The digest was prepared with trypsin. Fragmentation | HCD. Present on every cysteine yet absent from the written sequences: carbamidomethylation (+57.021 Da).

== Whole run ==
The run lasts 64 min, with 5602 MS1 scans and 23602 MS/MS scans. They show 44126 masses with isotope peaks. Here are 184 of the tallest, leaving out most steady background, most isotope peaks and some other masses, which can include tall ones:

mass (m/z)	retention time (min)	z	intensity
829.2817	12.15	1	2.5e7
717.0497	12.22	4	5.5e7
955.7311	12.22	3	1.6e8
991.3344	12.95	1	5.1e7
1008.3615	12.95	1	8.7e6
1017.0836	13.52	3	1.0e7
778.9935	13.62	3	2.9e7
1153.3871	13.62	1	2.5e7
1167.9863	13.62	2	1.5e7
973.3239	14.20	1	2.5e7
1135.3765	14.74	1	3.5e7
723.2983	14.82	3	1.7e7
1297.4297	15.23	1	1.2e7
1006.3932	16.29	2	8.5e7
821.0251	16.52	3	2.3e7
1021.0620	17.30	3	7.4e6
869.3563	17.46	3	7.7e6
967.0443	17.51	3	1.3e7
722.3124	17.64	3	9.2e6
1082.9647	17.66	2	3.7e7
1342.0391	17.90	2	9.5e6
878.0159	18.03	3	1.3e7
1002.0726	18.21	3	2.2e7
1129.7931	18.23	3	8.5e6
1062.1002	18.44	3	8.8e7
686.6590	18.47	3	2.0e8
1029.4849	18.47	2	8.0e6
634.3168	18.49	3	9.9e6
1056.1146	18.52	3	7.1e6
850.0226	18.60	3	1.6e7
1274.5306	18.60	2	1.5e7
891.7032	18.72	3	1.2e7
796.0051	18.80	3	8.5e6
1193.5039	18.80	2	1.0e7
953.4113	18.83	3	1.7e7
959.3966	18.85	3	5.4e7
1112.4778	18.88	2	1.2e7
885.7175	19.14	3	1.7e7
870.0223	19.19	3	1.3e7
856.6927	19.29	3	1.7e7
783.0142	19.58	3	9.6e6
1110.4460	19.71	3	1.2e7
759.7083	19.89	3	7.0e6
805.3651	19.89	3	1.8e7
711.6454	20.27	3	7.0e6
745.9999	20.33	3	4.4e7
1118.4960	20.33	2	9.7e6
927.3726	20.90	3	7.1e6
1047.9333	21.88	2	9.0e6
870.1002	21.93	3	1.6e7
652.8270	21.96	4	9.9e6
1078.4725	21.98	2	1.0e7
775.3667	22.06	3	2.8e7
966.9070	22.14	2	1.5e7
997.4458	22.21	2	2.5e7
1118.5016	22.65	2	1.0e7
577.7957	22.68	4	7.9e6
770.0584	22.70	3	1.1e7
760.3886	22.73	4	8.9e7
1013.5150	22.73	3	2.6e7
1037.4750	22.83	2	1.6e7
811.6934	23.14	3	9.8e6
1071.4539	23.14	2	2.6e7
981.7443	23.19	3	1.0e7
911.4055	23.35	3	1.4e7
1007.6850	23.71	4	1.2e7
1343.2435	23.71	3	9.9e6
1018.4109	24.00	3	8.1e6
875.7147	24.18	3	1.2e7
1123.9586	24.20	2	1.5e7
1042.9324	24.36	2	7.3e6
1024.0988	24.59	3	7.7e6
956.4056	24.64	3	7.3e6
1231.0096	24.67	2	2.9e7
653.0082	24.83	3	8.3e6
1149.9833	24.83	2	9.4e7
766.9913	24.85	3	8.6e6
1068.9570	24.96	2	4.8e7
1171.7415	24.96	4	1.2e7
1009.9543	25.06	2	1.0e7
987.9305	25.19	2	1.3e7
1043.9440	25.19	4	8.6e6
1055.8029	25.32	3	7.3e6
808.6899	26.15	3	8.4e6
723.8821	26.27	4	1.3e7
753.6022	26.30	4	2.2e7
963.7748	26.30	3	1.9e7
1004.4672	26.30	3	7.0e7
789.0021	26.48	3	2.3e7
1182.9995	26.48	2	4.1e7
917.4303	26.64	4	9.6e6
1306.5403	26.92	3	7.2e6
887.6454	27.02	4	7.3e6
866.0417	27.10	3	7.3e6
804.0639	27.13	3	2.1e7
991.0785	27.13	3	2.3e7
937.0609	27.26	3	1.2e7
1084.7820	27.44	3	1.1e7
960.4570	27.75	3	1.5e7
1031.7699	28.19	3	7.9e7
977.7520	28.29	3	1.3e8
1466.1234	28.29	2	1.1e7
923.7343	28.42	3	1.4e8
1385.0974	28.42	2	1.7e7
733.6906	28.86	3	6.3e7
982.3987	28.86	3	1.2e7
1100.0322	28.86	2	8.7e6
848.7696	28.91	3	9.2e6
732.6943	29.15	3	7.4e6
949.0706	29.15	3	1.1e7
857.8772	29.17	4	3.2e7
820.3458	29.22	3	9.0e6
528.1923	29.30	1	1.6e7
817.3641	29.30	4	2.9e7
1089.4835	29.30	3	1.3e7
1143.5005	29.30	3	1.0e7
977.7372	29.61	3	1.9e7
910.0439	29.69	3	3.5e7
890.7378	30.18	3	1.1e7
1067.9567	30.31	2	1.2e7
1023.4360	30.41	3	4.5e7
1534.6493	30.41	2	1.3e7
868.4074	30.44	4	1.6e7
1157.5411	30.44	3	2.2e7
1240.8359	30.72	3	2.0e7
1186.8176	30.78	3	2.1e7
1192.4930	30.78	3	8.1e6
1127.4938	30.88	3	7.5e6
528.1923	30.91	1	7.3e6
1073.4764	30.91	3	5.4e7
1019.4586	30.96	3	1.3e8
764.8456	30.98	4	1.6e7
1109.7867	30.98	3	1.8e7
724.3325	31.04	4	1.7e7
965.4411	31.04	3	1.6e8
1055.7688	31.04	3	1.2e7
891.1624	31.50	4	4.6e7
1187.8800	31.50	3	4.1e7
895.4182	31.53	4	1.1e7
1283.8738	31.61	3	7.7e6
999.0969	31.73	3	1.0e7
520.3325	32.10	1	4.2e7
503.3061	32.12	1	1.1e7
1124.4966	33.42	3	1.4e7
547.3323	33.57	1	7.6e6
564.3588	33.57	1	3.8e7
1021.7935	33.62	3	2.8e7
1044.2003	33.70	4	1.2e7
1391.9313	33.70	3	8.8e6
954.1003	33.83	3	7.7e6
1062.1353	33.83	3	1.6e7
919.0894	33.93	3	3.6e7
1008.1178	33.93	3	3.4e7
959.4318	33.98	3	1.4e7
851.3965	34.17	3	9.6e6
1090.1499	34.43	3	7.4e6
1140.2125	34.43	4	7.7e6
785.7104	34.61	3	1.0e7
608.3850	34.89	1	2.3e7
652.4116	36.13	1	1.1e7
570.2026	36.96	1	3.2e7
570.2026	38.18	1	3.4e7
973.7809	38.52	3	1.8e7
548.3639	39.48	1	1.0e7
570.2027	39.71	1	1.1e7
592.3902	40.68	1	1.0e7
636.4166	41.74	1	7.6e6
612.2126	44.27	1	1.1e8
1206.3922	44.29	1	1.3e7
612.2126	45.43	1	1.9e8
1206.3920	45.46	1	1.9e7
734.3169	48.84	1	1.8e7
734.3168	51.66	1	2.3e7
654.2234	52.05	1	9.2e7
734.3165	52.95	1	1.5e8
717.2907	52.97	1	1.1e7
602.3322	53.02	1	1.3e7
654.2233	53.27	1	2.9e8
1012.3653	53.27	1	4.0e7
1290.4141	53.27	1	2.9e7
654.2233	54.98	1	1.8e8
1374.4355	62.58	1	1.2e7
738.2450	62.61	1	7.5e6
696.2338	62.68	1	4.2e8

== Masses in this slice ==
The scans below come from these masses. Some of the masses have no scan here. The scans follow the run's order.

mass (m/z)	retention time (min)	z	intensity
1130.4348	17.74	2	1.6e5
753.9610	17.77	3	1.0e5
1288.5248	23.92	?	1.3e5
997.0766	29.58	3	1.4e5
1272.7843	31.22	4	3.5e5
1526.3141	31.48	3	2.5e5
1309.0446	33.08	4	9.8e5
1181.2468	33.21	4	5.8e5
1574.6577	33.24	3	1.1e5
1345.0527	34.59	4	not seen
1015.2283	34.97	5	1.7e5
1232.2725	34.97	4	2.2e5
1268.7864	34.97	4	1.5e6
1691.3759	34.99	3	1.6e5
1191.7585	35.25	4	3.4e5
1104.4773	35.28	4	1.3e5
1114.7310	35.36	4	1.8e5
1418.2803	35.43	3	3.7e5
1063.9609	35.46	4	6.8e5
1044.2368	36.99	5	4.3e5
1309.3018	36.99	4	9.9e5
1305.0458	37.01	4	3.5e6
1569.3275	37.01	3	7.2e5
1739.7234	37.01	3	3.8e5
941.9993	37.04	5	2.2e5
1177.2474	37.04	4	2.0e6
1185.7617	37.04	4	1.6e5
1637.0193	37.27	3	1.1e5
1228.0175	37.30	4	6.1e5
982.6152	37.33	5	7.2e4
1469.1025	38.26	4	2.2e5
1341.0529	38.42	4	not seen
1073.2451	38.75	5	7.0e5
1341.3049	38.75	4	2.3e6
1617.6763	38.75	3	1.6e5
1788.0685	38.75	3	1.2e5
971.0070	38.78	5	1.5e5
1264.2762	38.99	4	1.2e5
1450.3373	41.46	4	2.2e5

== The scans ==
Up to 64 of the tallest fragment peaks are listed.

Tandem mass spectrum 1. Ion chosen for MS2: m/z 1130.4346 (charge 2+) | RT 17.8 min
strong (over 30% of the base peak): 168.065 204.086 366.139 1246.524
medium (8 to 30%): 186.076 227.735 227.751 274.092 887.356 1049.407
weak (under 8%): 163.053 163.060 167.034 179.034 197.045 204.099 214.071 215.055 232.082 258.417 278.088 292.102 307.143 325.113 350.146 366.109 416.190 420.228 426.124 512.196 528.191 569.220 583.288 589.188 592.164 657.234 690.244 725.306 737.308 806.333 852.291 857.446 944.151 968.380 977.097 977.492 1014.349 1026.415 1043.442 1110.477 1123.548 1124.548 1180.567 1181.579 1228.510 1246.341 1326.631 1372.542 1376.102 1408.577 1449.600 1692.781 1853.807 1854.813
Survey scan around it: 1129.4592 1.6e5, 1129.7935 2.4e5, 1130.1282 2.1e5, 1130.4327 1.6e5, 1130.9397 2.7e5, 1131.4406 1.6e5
Call: SDNGSYICK with an N-glycan of about 1216 Da, composition not settled
Posterior probability: 0.90
Other contenders: n/a
Matched peaks:
  204.09 HexNAc
  1246.52 Y1
  366.14 HexHexNAc
  168.07 HexNAc-2H2O
  186.08 HexNAc-H2O
  887.36 Y4 2+
  968.38 Y5 2+
  1043.44 Y0
  528.19 Hex2HexNAc
  725.31 Y2 2+
  1449.60 Y2
  307.14 y2
  806.33 Y3 2+
  420.23 y3
  737.31 b7
  583.29 y4

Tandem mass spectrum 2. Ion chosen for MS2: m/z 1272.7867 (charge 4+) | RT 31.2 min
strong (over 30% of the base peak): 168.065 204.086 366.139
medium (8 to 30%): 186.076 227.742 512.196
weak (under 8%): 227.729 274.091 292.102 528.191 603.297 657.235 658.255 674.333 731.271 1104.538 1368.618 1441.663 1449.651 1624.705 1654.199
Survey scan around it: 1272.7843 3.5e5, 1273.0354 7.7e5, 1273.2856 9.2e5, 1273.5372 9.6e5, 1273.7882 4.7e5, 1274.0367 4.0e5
Call: not identified

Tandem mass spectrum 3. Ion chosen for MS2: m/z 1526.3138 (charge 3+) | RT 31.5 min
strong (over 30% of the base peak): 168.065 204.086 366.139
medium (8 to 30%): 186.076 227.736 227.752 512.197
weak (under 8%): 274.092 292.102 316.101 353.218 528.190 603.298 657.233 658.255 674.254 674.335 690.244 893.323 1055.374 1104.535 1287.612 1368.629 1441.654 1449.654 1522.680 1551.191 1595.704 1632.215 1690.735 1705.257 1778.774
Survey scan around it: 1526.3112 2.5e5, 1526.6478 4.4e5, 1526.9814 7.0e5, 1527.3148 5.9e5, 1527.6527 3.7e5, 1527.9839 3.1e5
Call: unassigned

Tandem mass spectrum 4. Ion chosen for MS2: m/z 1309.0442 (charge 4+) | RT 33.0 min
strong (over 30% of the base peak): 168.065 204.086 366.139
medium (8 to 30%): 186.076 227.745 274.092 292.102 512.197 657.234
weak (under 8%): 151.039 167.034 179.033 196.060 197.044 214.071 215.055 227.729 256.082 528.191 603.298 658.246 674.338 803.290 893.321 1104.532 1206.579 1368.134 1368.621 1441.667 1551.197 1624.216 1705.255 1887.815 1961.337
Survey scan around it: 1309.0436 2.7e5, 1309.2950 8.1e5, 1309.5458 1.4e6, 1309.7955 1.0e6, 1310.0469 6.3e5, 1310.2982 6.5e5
Call: no peptide assigned

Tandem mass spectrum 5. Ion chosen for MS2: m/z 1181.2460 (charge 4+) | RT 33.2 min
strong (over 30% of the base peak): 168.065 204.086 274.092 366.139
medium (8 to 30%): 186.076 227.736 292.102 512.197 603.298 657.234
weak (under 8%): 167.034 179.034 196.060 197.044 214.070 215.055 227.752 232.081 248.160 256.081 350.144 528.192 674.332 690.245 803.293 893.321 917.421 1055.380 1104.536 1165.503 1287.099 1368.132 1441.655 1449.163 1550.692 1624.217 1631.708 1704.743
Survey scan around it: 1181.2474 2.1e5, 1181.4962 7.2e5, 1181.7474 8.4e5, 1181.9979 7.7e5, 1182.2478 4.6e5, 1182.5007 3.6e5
Call: AVISLLN[+2715.9626]ETM[+15.9949]NEAPEETK picked at isotope +1
Posterior probability: 0.90
Other contenders: n/a
Matched peaks:
  204.09 HexNAc
  366.14 HexHexNAc
  168.07 HexNAc-2H2O
  274.09 NeuAc-H2O
  186.08 HexNAc-H2O
  512.20 HexHexNAcFuc
  292.10 NeuAc
  657.23 HexHexNAcNeuAc
  603.30 y5
  528.19 Hex2HexNAc
  1104.54 Y1 2+
  1368.13 Y4 2+
  674.33 y6
  1449.16 Y5 2+
  1287.10 Y3 2+
  1165.50 y10
  248.16 y2
  917.42 y8

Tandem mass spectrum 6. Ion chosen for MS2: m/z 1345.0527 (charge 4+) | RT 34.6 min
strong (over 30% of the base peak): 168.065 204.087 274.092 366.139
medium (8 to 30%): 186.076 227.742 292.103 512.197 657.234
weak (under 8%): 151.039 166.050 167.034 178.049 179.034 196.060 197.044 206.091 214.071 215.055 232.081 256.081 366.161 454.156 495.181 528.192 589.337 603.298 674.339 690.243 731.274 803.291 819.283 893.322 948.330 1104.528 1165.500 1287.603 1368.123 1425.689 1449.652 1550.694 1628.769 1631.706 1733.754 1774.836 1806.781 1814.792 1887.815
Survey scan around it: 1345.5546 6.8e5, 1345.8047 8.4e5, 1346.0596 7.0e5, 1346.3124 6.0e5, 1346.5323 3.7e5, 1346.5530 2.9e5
Call: AVISLLN[+3372.1902]ETM[+15.9949]NEAPEETK
Posterior probability: 0.90
Other contenders: n/a
Matched peaks:
  204.09 HexNAc
  366.14 HexHexNAc
  274.09 NeuAc-H2O
  168.07 HexNAc-2H2O
  186.08 HexNAc-H2O
  292.10 NeuAc
  657.23 HexHexNAcNeuAc
  512.20 HexHexNAcFuc
  603.30 y5
  528.19 Hex2HexNAc
  1104.53 Y1 2+
  1628.77 b15
  674.34 y6
  1368.12 Y4 2+
  1165.50 y10

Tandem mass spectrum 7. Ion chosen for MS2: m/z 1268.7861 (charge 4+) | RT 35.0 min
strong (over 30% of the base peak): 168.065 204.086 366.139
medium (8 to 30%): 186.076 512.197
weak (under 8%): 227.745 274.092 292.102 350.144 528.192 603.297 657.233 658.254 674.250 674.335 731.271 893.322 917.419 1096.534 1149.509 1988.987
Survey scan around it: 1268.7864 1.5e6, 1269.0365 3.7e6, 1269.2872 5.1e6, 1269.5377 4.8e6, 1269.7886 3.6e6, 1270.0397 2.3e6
Call: AVISLLNETMNEAPEETK carrying about 3082 Da of N-glycan of unsettled composition, taking the precursor as the M+1 isotope peak
Posterior probability: 0.90
Other contenders: n/a
Matched peaks:
  204.09 HexNAc
  366.14 HexHexNAc
  168.07 HexNAc-2H2O
  512.20 HexHexNAcFuc
  186.08 HexNAc-H2O
  603.30 y5
  274.09 NeuAc-H2O
  528.19 Hex2HexNAc
  1096.53 Y1 2+
  674.34 y6
  292.10 NeuAc
  1988.99 Y0
  657.23 HexHexNAcNeuAc
  917.42 y8
  1149.51 y10

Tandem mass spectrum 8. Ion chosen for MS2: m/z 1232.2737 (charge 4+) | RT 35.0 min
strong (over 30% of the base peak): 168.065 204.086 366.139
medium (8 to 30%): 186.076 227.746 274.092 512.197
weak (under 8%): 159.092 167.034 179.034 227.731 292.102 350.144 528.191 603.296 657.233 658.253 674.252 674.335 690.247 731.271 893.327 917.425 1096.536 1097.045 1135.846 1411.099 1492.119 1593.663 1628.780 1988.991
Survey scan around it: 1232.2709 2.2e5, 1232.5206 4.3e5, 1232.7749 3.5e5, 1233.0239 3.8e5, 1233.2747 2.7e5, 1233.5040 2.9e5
Call: unidentified

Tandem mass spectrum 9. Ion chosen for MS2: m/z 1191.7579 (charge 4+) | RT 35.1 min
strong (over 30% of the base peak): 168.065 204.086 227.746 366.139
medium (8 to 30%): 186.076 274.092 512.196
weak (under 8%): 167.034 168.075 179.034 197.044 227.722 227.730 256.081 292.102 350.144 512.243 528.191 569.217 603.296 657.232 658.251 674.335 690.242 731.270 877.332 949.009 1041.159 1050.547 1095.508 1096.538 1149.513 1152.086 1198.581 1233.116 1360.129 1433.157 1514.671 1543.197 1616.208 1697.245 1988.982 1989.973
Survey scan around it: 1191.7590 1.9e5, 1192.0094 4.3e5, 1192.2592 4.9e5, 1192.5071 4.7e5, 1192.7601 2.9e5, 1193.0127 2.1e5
Call: no peptide assigned

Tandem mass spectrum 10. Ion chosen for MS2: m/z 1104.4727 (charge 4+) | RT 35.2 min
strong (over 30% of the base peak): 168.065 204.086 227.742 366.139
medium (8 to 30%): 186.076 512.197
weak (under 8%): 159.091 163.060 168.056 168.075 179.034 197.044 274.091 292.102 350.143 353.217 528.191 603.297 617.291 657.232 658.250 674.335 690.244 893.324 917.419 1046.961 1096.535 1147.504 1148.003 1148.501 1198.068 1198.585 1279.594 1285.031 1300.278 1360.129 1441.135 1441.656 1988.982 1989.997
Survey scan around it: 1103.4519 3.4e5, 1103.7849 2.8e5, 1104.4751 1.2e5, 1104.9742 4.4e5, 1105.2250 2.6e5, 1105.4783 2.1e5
Call: none found

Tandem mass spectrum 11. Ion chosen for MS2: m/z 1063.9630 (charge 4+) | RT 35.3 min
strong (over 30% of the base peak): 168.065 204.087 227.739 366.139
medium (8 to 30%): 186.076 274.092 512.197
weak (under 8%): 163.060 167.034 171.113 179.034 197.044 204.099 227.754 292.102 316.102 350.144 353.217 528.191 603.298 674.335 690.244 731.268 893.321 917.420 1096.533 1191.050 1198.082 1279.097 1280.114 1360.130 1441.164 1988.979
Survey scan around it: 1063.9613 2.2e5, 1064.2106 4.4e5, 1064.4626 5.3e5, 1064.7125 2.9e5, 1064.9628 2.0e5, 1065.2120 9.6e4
Call: AVISLLN[+2262.8143]ETMNEAPEETK picked at isotope +1
Posterior probability: 0.90
Other contenders: n/a
Matched peaks:
  204.09 HexNAc
  366.14 HexHexNAc
  168.07 HexNAc-2H2O
  186.08 HexNAc-H2O
  512.20 HexHexNAcFuc
  274.09 NeuAc-H2O
  603.30 y5
  528.19 Hex2HexNAc
  292.10 NeuAc
  1096.53 Y1 2+
  1360.13 Y4 2+
  674.34 y6
  917.42 y8
  1198.08 Y2 2+
  353.22 b4-H2O
  1988.98 Y0
  1279.10 Y3 2+
  171.11 b2
  1441.16 Y5 2+

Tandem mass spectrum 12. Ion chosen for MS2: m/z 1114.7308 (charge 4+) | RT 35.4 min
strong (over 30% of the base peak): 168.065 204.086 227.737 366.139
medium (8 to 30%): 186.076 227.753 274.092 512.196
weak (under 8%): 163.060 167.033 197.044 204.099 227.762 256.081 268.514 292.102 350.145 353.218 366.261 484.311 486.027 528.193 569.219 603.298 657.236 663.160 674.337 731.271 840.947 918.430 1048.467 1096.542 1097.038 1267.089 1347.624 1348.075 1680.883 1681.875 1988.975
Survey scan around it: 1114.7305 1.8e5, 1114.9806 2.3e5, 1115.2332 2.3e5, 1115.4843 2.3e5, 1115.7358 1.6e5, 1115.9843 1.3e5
Call: AVISLLN[+2465.8937]ETMNEAPEETK picked at isotope +1
Posterior probability: 0.90
Other contenders: n/a
Matched peaks:
  204.09 HexNAc
  366.14 HexHexNAc
  168.07 HexNAc-2H2O
  186.08 HexNAc-H2O
  512.20 HexHexNAcFuc
  274.09 NeuAc-H2O
  603.30 y5
  292.10 NeuAc
  528.19 Hex2HexNAc
  1097.04 Y1 2+ isotope
  1988.98 Y0
  1048.47 y9
  657.24 HexHexNAcNeuAc
  674.34 y6
  1096.54 Y1 2+
  353.22 b4-H2O
  484.31 b5

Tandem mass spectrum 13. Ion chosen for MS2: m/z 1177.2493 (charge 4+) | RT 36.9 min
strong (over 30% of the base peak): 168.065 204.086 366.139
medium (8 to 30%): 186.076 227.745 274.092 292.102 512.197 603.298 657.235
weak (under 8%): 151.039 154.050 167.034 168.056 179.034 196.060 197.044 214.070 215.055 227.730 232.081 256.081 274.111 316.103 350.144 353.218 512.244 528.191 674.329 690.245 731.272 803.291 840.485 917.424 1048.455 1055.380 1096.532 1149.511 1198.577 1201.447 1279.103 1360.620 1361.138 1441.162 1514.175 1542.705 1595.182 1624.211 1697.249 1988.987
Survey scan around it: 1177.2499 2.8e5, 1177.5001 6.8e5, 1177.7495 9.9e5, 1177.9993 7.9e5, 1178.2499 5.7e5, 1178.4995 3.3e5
Call: AVISLLN[+2715.9626]ETMNEAPEETK picked at isotope +1
Posterior probability: 0.90
Other contenders: n/a
Matched peaks:
  204.09 HexNAc
  366.14 HexHexNAc
  168.07 HexNAc-2H2O
  274.09 NeuAc-H2O
  186.08 HexNAc-H2O
  512.20 HexHexNAcFuc
  292.10 NeuAc
  657.24 HexHexNAcNeuAc
  603.30 y5
  528.19 Hex2HexNAc
  1096.53 Y1 2+
  674.33 y6
  1988.99 Y0
  917.42 y8
  1279.10 Y3 2+
  353.22 b4-H2O
  1149.51 y10
  1441.16 Y5 2+
  1048.46 y9
  840.49 b8

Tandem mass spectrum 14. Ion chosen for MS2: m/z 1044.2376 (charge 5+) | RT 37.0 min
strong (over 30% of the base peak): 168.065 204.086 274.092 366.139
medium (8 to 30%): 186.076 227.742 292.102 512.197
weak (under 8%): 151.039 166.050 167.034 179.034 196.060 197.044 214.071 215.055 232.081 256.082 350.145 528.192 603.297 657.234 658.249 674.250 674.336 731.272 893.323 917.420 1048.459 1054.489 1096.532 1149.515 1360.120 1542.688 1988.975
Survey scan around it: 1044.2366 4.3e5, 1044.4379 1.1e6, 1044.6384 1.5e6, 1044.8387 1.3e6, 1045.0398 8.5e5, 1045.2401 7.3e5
Call: AVISLLNETMNEAPEETK plus an N-glycan near 3227 Da; its composition is open, taking the precursor as the M+1 isotope peak
Posterior probability: 0.90
Other contenders: n/a
Matched peaks:
  204.09 HexNAc
  366.14 HexHexNAc
  168.07 HexNAc-2H2O
  274.09 NeuAc-H2O
  512.20 HexHexNAcFuc
  186.08 HexNAc-H2O
  292.10 NeuAc
  603.30 y5
  528.19 Hex2HexNAc
  657.23 HexHexNAcNeuAc
  1096.53 Y1 2+
  674.34 y6
  1988.98 Y0
  917.42 y8
  1149.52 y10
  1360.12 Y4 2+
  1048.46 y9

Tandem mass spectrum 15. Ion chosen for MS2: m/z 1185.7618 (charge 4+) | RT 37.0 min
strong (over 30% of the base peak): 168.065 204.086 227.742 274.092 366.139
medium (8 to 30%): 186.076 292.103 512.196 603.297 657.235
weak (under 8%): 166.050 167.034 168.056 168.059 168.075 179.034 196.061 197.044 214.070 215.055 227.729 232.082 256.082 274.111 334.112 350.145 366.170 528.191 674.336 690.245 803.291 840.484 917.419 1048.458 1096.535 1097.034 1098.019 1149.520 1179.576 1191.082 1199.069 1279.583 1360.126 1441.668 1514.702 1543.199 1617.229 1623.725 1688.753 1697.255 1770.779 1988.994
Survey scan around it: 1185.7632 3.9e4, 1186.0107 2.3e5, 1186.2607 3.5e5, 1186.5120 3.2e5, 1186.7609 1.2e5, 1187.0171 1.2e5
Call: AVISLLNETMNEAPEETK, glycosylated (about 2750 Da of glycan, composition uncertain), taking the precursor as the M+1 isotope peak
Posterior probability: 0.90
Other contenders: n/a
Matched peaks:
  204.09 HexNAc
  366.14 HexHexNAc
  168.07 HexNAc-2H2O
  186.08 HexNAc-H2O
  512.20 HexHexNAcFuc
  603.30 y5
  528.19 Hex2HexNAc
  1097.03 Y1 2+ isotope
  674.34 y6
  917.42 y8
  1096.54 Y1 2+
  1360.13 Y4 2+
  1149.52 y10
  1988.99 Y0
  1688.75 y15-NH3
  1048.46 y9
  840.48 b8

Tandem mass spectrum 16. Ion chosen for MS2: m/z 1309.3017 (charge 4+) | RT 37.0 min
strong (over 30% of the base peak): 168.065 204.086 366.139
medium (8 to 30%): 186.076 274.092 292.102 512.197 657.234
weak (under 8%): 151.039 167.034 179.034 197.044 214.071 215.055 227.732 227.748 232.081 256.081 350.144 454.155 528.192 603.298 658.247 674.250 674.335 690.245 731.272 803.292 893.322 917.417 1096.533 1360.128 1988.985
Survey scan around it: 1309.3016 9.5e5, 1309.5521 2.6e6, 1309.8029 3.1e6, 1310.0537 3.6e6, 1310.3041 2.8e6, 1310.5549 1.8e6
Call: no reliable match

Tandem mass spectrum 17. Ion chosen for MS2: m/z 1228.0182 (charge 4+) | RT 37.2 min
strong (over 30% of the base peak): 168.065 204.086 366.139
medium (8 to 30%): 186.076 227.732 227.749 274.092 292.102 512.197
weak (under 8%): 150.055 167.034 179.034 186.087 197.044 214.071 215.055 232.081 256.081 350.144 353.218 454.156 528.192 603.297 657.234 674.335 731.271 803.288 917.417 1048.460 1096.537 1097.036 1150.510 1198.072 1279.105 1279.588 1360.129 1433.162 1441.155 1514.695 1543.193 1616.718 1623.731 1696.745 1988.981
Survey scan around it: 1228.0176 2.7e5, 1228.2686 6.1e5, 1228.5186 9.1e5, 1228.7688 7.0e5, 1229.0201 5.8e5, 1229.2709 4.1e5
Call: AVISLLN[+2919.0419]ETMNEAPEETK picked at isotope +1
Posterior probability: 0.90
Other contenders: n/a
Matched peaks:
  204.09 HexNAc
  366.14 HexHexNAc
  168.07 HexNAc-2H2O
  274.09 NeuAc-H2O
  186.08 HexNAc-H2O
  512.20 HexHexNAcFuc
  292.10 NeuAc
  657.23 HexHexNAcNeuAc
  603.30 y5
  528.19 Hex2HexNAc
  1097.04 Y1 2+ isotope
  674.34 y6
  1096.54 Y1 2+
  1360.13 Y4 2+
  1988.98 Y0
  1279.11 Y3 2+
  917.42 y8
  1198.07 Y2 2+
  1441.16 Y5 2+
  1048.46 y9
  353.22 b4-H2O

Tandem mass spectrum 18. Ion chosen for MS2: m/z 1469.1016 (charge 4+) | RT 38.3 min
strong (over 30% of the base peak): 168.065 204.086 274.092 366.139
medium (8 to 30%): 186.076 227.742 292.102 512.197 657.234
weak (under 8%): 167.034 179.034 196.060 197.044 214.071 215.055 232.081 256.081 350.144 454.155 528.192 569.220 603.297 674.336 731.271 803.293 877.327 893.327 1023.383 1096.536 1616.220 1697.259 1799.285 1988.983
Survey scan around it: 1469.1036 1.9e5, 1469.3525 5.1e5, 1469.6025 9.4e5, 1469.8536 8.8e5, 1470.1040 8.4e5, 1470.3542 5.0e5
Call: no confident match

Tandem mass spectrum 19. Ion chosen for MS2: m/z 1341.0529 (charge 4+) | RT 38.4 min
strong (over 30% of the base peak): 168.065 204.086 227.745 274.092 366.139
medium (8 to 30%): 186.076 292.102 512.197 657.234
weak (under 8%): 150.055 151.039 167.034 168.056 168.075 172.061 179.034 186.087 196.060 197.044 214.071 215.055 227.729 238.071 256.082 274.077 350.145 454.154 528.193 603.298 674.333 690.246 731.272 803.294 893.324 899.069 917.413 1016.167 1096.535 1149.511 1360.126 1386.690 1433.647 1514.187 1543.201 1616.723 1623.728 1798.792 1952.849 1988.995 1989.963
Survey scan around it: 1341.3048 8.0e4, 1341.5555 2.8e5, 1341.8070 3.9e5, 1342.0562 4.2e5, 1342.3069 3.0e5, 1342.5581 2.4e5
Call: AVISLLN[+3372.1902]ETMNEAPEETK
Posterior probability: 0.90
Other contenders: n/a
Matched peaks:
  204.09 HexNAc
  366.14 HexHexNAc
  274.09 NeuAc-H2O
  168.07 HexNAc-2H2O
  657.23 HexHexNAcNeuAc
  186.08 HexNAc-H2O
  292.10 NeuAc
  512.20 HexHexNAcFuc
  603.30 y5
  528.19 Hex2HexNAc
  674.33 y6
  1096.54 Y1 2+
  1989.00 Y0
  1360.13 Y4 2+
  917.41 y8
  1149.51 y10
  1386.69 b13

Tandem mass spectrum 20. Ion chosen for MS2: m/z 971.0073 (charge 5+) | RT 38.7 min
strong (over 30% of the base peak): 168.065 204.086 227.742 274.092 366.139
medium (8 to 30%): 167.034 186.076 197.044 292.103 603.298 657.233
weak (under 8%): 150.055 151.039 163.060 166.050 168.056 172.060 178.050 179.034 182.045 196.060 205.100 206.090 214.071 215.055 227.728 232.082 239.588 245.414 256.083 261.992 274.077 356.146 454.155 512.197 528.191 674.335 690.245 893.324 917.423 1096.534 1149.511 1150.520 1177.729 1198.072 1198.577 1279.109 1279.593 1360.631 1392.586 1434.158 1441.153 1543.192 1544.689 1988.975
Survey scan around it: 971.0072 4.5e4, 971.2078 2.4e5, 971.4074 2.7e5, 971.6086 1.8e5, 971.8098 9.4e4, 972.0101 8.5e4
Call: AVISLLNETMNEAPEETK, glycosylated (about 2862 Da of glycan, composition uncertain)
Posterior probability: 0.90
Other contenders: n/a
Matched peaks:
  204.09 HexNAc
  366.14 HexHexNAc
  274.09 NeuAc-H2O
  168.07 HexNAc-2H2O
  292.10 NeuAc
  186.08 HexNAc-H2O
  657.23 HexHexNAcNeuAc
  603.30 y5
  512.20 HexHexNAcFuc
  528.19 Hex2HexNAc
  1096.53 Y1 2+
  1198.58 Y2 2+ isotope
  674.34 y6
  1988.98 Y0
  917.42 y8
  1279.11 Y3 2+
  1198.07 Y2 2+
  1392.59 y12
  1150.52 y10 isotope
  1441.15 Y5 2+
  356.15 int PEE
  1149.51 y10

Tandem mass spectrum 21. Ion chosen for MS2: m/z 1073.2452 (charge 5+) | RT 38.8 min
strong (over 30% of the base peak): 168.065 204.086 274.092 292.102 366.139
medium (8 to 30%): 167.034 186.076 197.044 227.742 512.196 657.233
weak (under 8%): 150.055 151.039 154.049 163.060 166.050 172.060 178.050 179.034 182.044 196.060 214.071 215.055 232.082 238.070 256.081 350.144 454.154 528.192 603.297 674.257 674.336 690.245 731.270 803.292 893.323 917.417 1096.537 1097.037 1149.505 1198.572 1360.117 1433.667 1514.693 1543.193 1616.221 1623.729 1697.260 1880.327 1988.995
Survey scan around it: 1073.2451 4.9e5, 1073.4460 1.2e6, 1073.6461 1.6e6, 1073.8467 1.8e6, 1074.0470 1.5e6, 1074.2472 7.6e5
Call: AVISLLN[+3372.1902]ETMNEAPEETK picked at isotope +1
Posterior probability: 0.90
Other contenders: n/a
Matched peaks:
  204.09 HexNAc
  366.14 HexHexNAc
  274.09 NeuAc-H2O
  168.07 HexNAc-2H2O
  292.10 NeuAc
  186.08 HexNAc-H2O
  512.20 HexHexNAcFuc
  657.23 HexHexNAcNeuAc
  603.30 y5
  528.19 Hex2HexNAc
  1097.04 Y1 2+ isotope
  1360.12 Y4 2+
  674.34 y6
  1096.54 Y1 2+
  1989.00 Y0
  917.42 y8
  1149.51 y10

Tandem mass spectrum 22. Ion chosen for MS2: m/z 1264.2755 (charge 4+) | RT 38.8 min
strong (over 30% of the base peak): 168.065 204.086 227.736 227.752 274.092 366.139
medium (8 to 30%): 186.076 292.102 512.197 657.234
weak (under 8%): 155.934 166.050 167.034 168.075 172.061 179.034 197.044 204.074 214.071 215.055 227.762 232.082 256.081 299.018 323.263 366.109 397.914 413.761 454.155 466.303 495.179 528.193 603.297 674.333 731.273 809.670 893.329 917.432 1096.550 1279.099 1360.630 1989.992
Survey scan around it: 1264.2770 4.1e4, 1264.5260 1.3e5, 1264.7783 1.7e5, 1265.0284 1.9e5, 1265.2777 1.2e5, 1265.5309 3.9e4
Call: unidentified

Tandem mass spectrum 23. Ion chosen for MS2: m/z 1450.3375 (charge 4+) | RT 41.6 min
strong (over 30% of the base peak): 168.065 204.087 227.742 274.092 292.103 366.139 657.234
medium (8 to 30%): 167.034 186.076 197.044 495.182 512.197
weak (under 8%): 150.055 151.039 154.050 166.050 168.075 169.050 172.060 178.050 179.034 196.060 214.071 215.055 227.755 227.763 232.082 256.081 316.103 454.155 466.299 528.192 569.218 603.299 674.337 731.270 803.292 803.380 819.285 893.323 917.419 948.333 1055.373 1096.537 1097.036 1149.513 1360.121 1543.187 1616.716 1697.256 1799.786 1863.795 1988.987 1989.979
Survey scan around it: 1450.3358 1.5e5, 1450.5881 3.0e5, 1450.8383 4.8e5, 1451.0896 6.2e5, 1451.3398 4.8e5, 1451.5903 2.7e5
Call: AVISLLNETMNEAPEETK carrying about 3809 Da of N-glycan of unsettled composition
Posterior probability: 0.90
Other contenders: n/a
Matched peaks:
  204.09 HexNAc
  274.09 NeuAc-H2O
  366.14 HexHexNAc
  657.23 HexHexNAcNeuAc
  168.07 HexNAc-2H2O
  292.10 NeuAc
  186.08 HexNAc-H2O
  512.20 HexHexNAcFuc
  603.30 y5
  1097.04 Y1 2+ isotope
  528.19 Hex2HexNAc
  1989.98 Y0 isotope
  1096.54 Y1 2+
  674.34 y6
  1988.99 Y0
  917.42 y8
  1149.51 y10
  803.38 y7
  1360.12 Y4 2+
  466.30 b5-H2O

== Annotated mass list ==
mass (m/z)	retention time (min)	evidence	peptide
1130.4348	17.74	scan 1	SDNGSYICK with an N-glycan of about 1216 Da, composition not settled
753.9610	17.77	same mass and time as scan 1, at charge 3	SDNGSYICK, glycosylated (about 1216 Da of glycan, composition uncertain)
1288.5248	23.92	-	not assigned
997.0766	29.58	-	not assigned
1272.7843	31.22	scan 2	not assigned
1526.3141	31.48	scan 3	not assigned
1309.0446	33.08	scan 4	not assigned
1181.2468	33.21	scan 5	AVISLLN[+2715.9626]ETM[+15.9949]NEAPEETK picked at isotope +1
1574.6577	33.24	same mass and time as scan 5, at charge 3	AVISLLN[+2715.9626]ETM[+15.9949]NEAPEETK picked at isotope +1
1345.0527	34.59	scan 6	AVISLLN[+3372.1902]ETM[+15.9949]NEAPEETK
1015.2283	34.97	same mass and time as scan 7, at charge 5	AVISLLNETMNEAPEETK plus an N-glycan near 3082 Da; its composition is open, taking the precursor as the M+1 isotope peak
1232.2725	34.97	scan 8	not assigned
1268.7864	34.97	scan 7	AVISLLNETMNEAPEETK plus an N-glycan near 3082 Da; its composition is open, taking the precursor as the M+1 isotope peak
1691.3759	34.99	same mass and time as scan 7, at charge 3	AVISLLNETMNEAPEETK, glycosylated (about 3082 Da of glycan, composition uncertain), taking the precursor as the M+1 isotope peak
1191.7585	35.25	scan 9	not assigned
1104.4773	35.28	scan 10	not assigned
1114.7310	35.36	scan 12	AVISLLN[+2465.8937]ETMNEAPEETK picked at isotope +1
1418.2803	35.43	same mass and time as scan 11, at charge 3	AVISLLN[+2262.8143]ETMNEAPEETK picked at isotope +1
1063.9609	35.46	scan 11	AVISLLN[+2262.8143]ETMNEAPEETK picked at isotope +1
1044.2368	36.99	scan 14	AVISLLNETMNEAPEETK plus an N-glycan near 3227 Da; its composition is open, taking the precursor as the M+1 isotope peak
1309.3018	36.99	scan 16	not assigned
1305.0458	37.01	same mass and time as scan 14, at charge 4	AVISLLNETMNEAPEETK with an N-glycan of about 3227 Da, composition not settled, taking the precursor as the M+1 isotope peak
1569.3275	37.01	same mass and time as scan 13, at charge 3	AVISLLN[+2715.9626]ETMNEAPEETK picked at isotope +1
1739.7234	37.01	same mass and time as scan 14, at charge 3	AVISLLNETMNEAPEETK plus an N-glycan near 3227 Da; its composition is open, taking the precursor as the M+1 isotope peak
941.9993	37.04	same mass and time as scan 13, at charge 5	AVISLLN[+2715.9626]ETMNEAPEETK picked at isotope +1
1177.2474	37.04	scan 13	AVISLLN[+2715.9626]ETMNEAPEETK picked at isotope +1
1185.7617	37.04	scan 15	AVISLLNETMNEAPEETK plus an N-glycan near 2750 Da; its composition is open, taking the precursor as the M+1 isotope peak
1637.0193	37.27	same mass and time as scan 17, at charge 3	AVISLLN[+2919.0419]ETMNEAPEETK picked at isotope +1
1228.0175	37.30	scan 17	AVISLLN[+2919.0419]ETMNEAPEETK picked at isotope +1
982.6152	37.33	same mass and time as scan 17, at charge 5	AVISLLN[+2919.0419]ETMNEAPEETK picked at isotope +1
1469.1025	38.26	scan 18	not assigned
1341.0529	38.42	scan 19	AVISLLN[+3372.1902]ETMNEAPEETK
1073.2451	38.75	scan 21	AVISLLN[+3372.1902]ETMNEAPEETK picked at isotope +1
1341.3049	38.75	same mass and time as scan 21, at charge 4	AVISLLN[+3372.1902]ETMNEAPEETK picked at isotope +1
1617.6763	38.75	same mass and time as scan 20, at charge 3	AVISLLNETMNEAPEETK, glycosylated (about 2862 Da of glycan, composition uncertain)
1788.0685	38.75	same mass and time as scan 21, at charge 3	AVISLLN[+3372.1902]ETMNEAPEETK picked at isotope +1
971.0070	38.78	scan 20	AVISLLNETMNEAPEETK with an N-glycan of about 2862 Da, composition not settled
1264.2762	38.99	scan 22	not assigned
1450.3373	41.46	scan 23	AVISLLNETMNEAPEETK with an N-glycan of about 3809 Da, composition not settled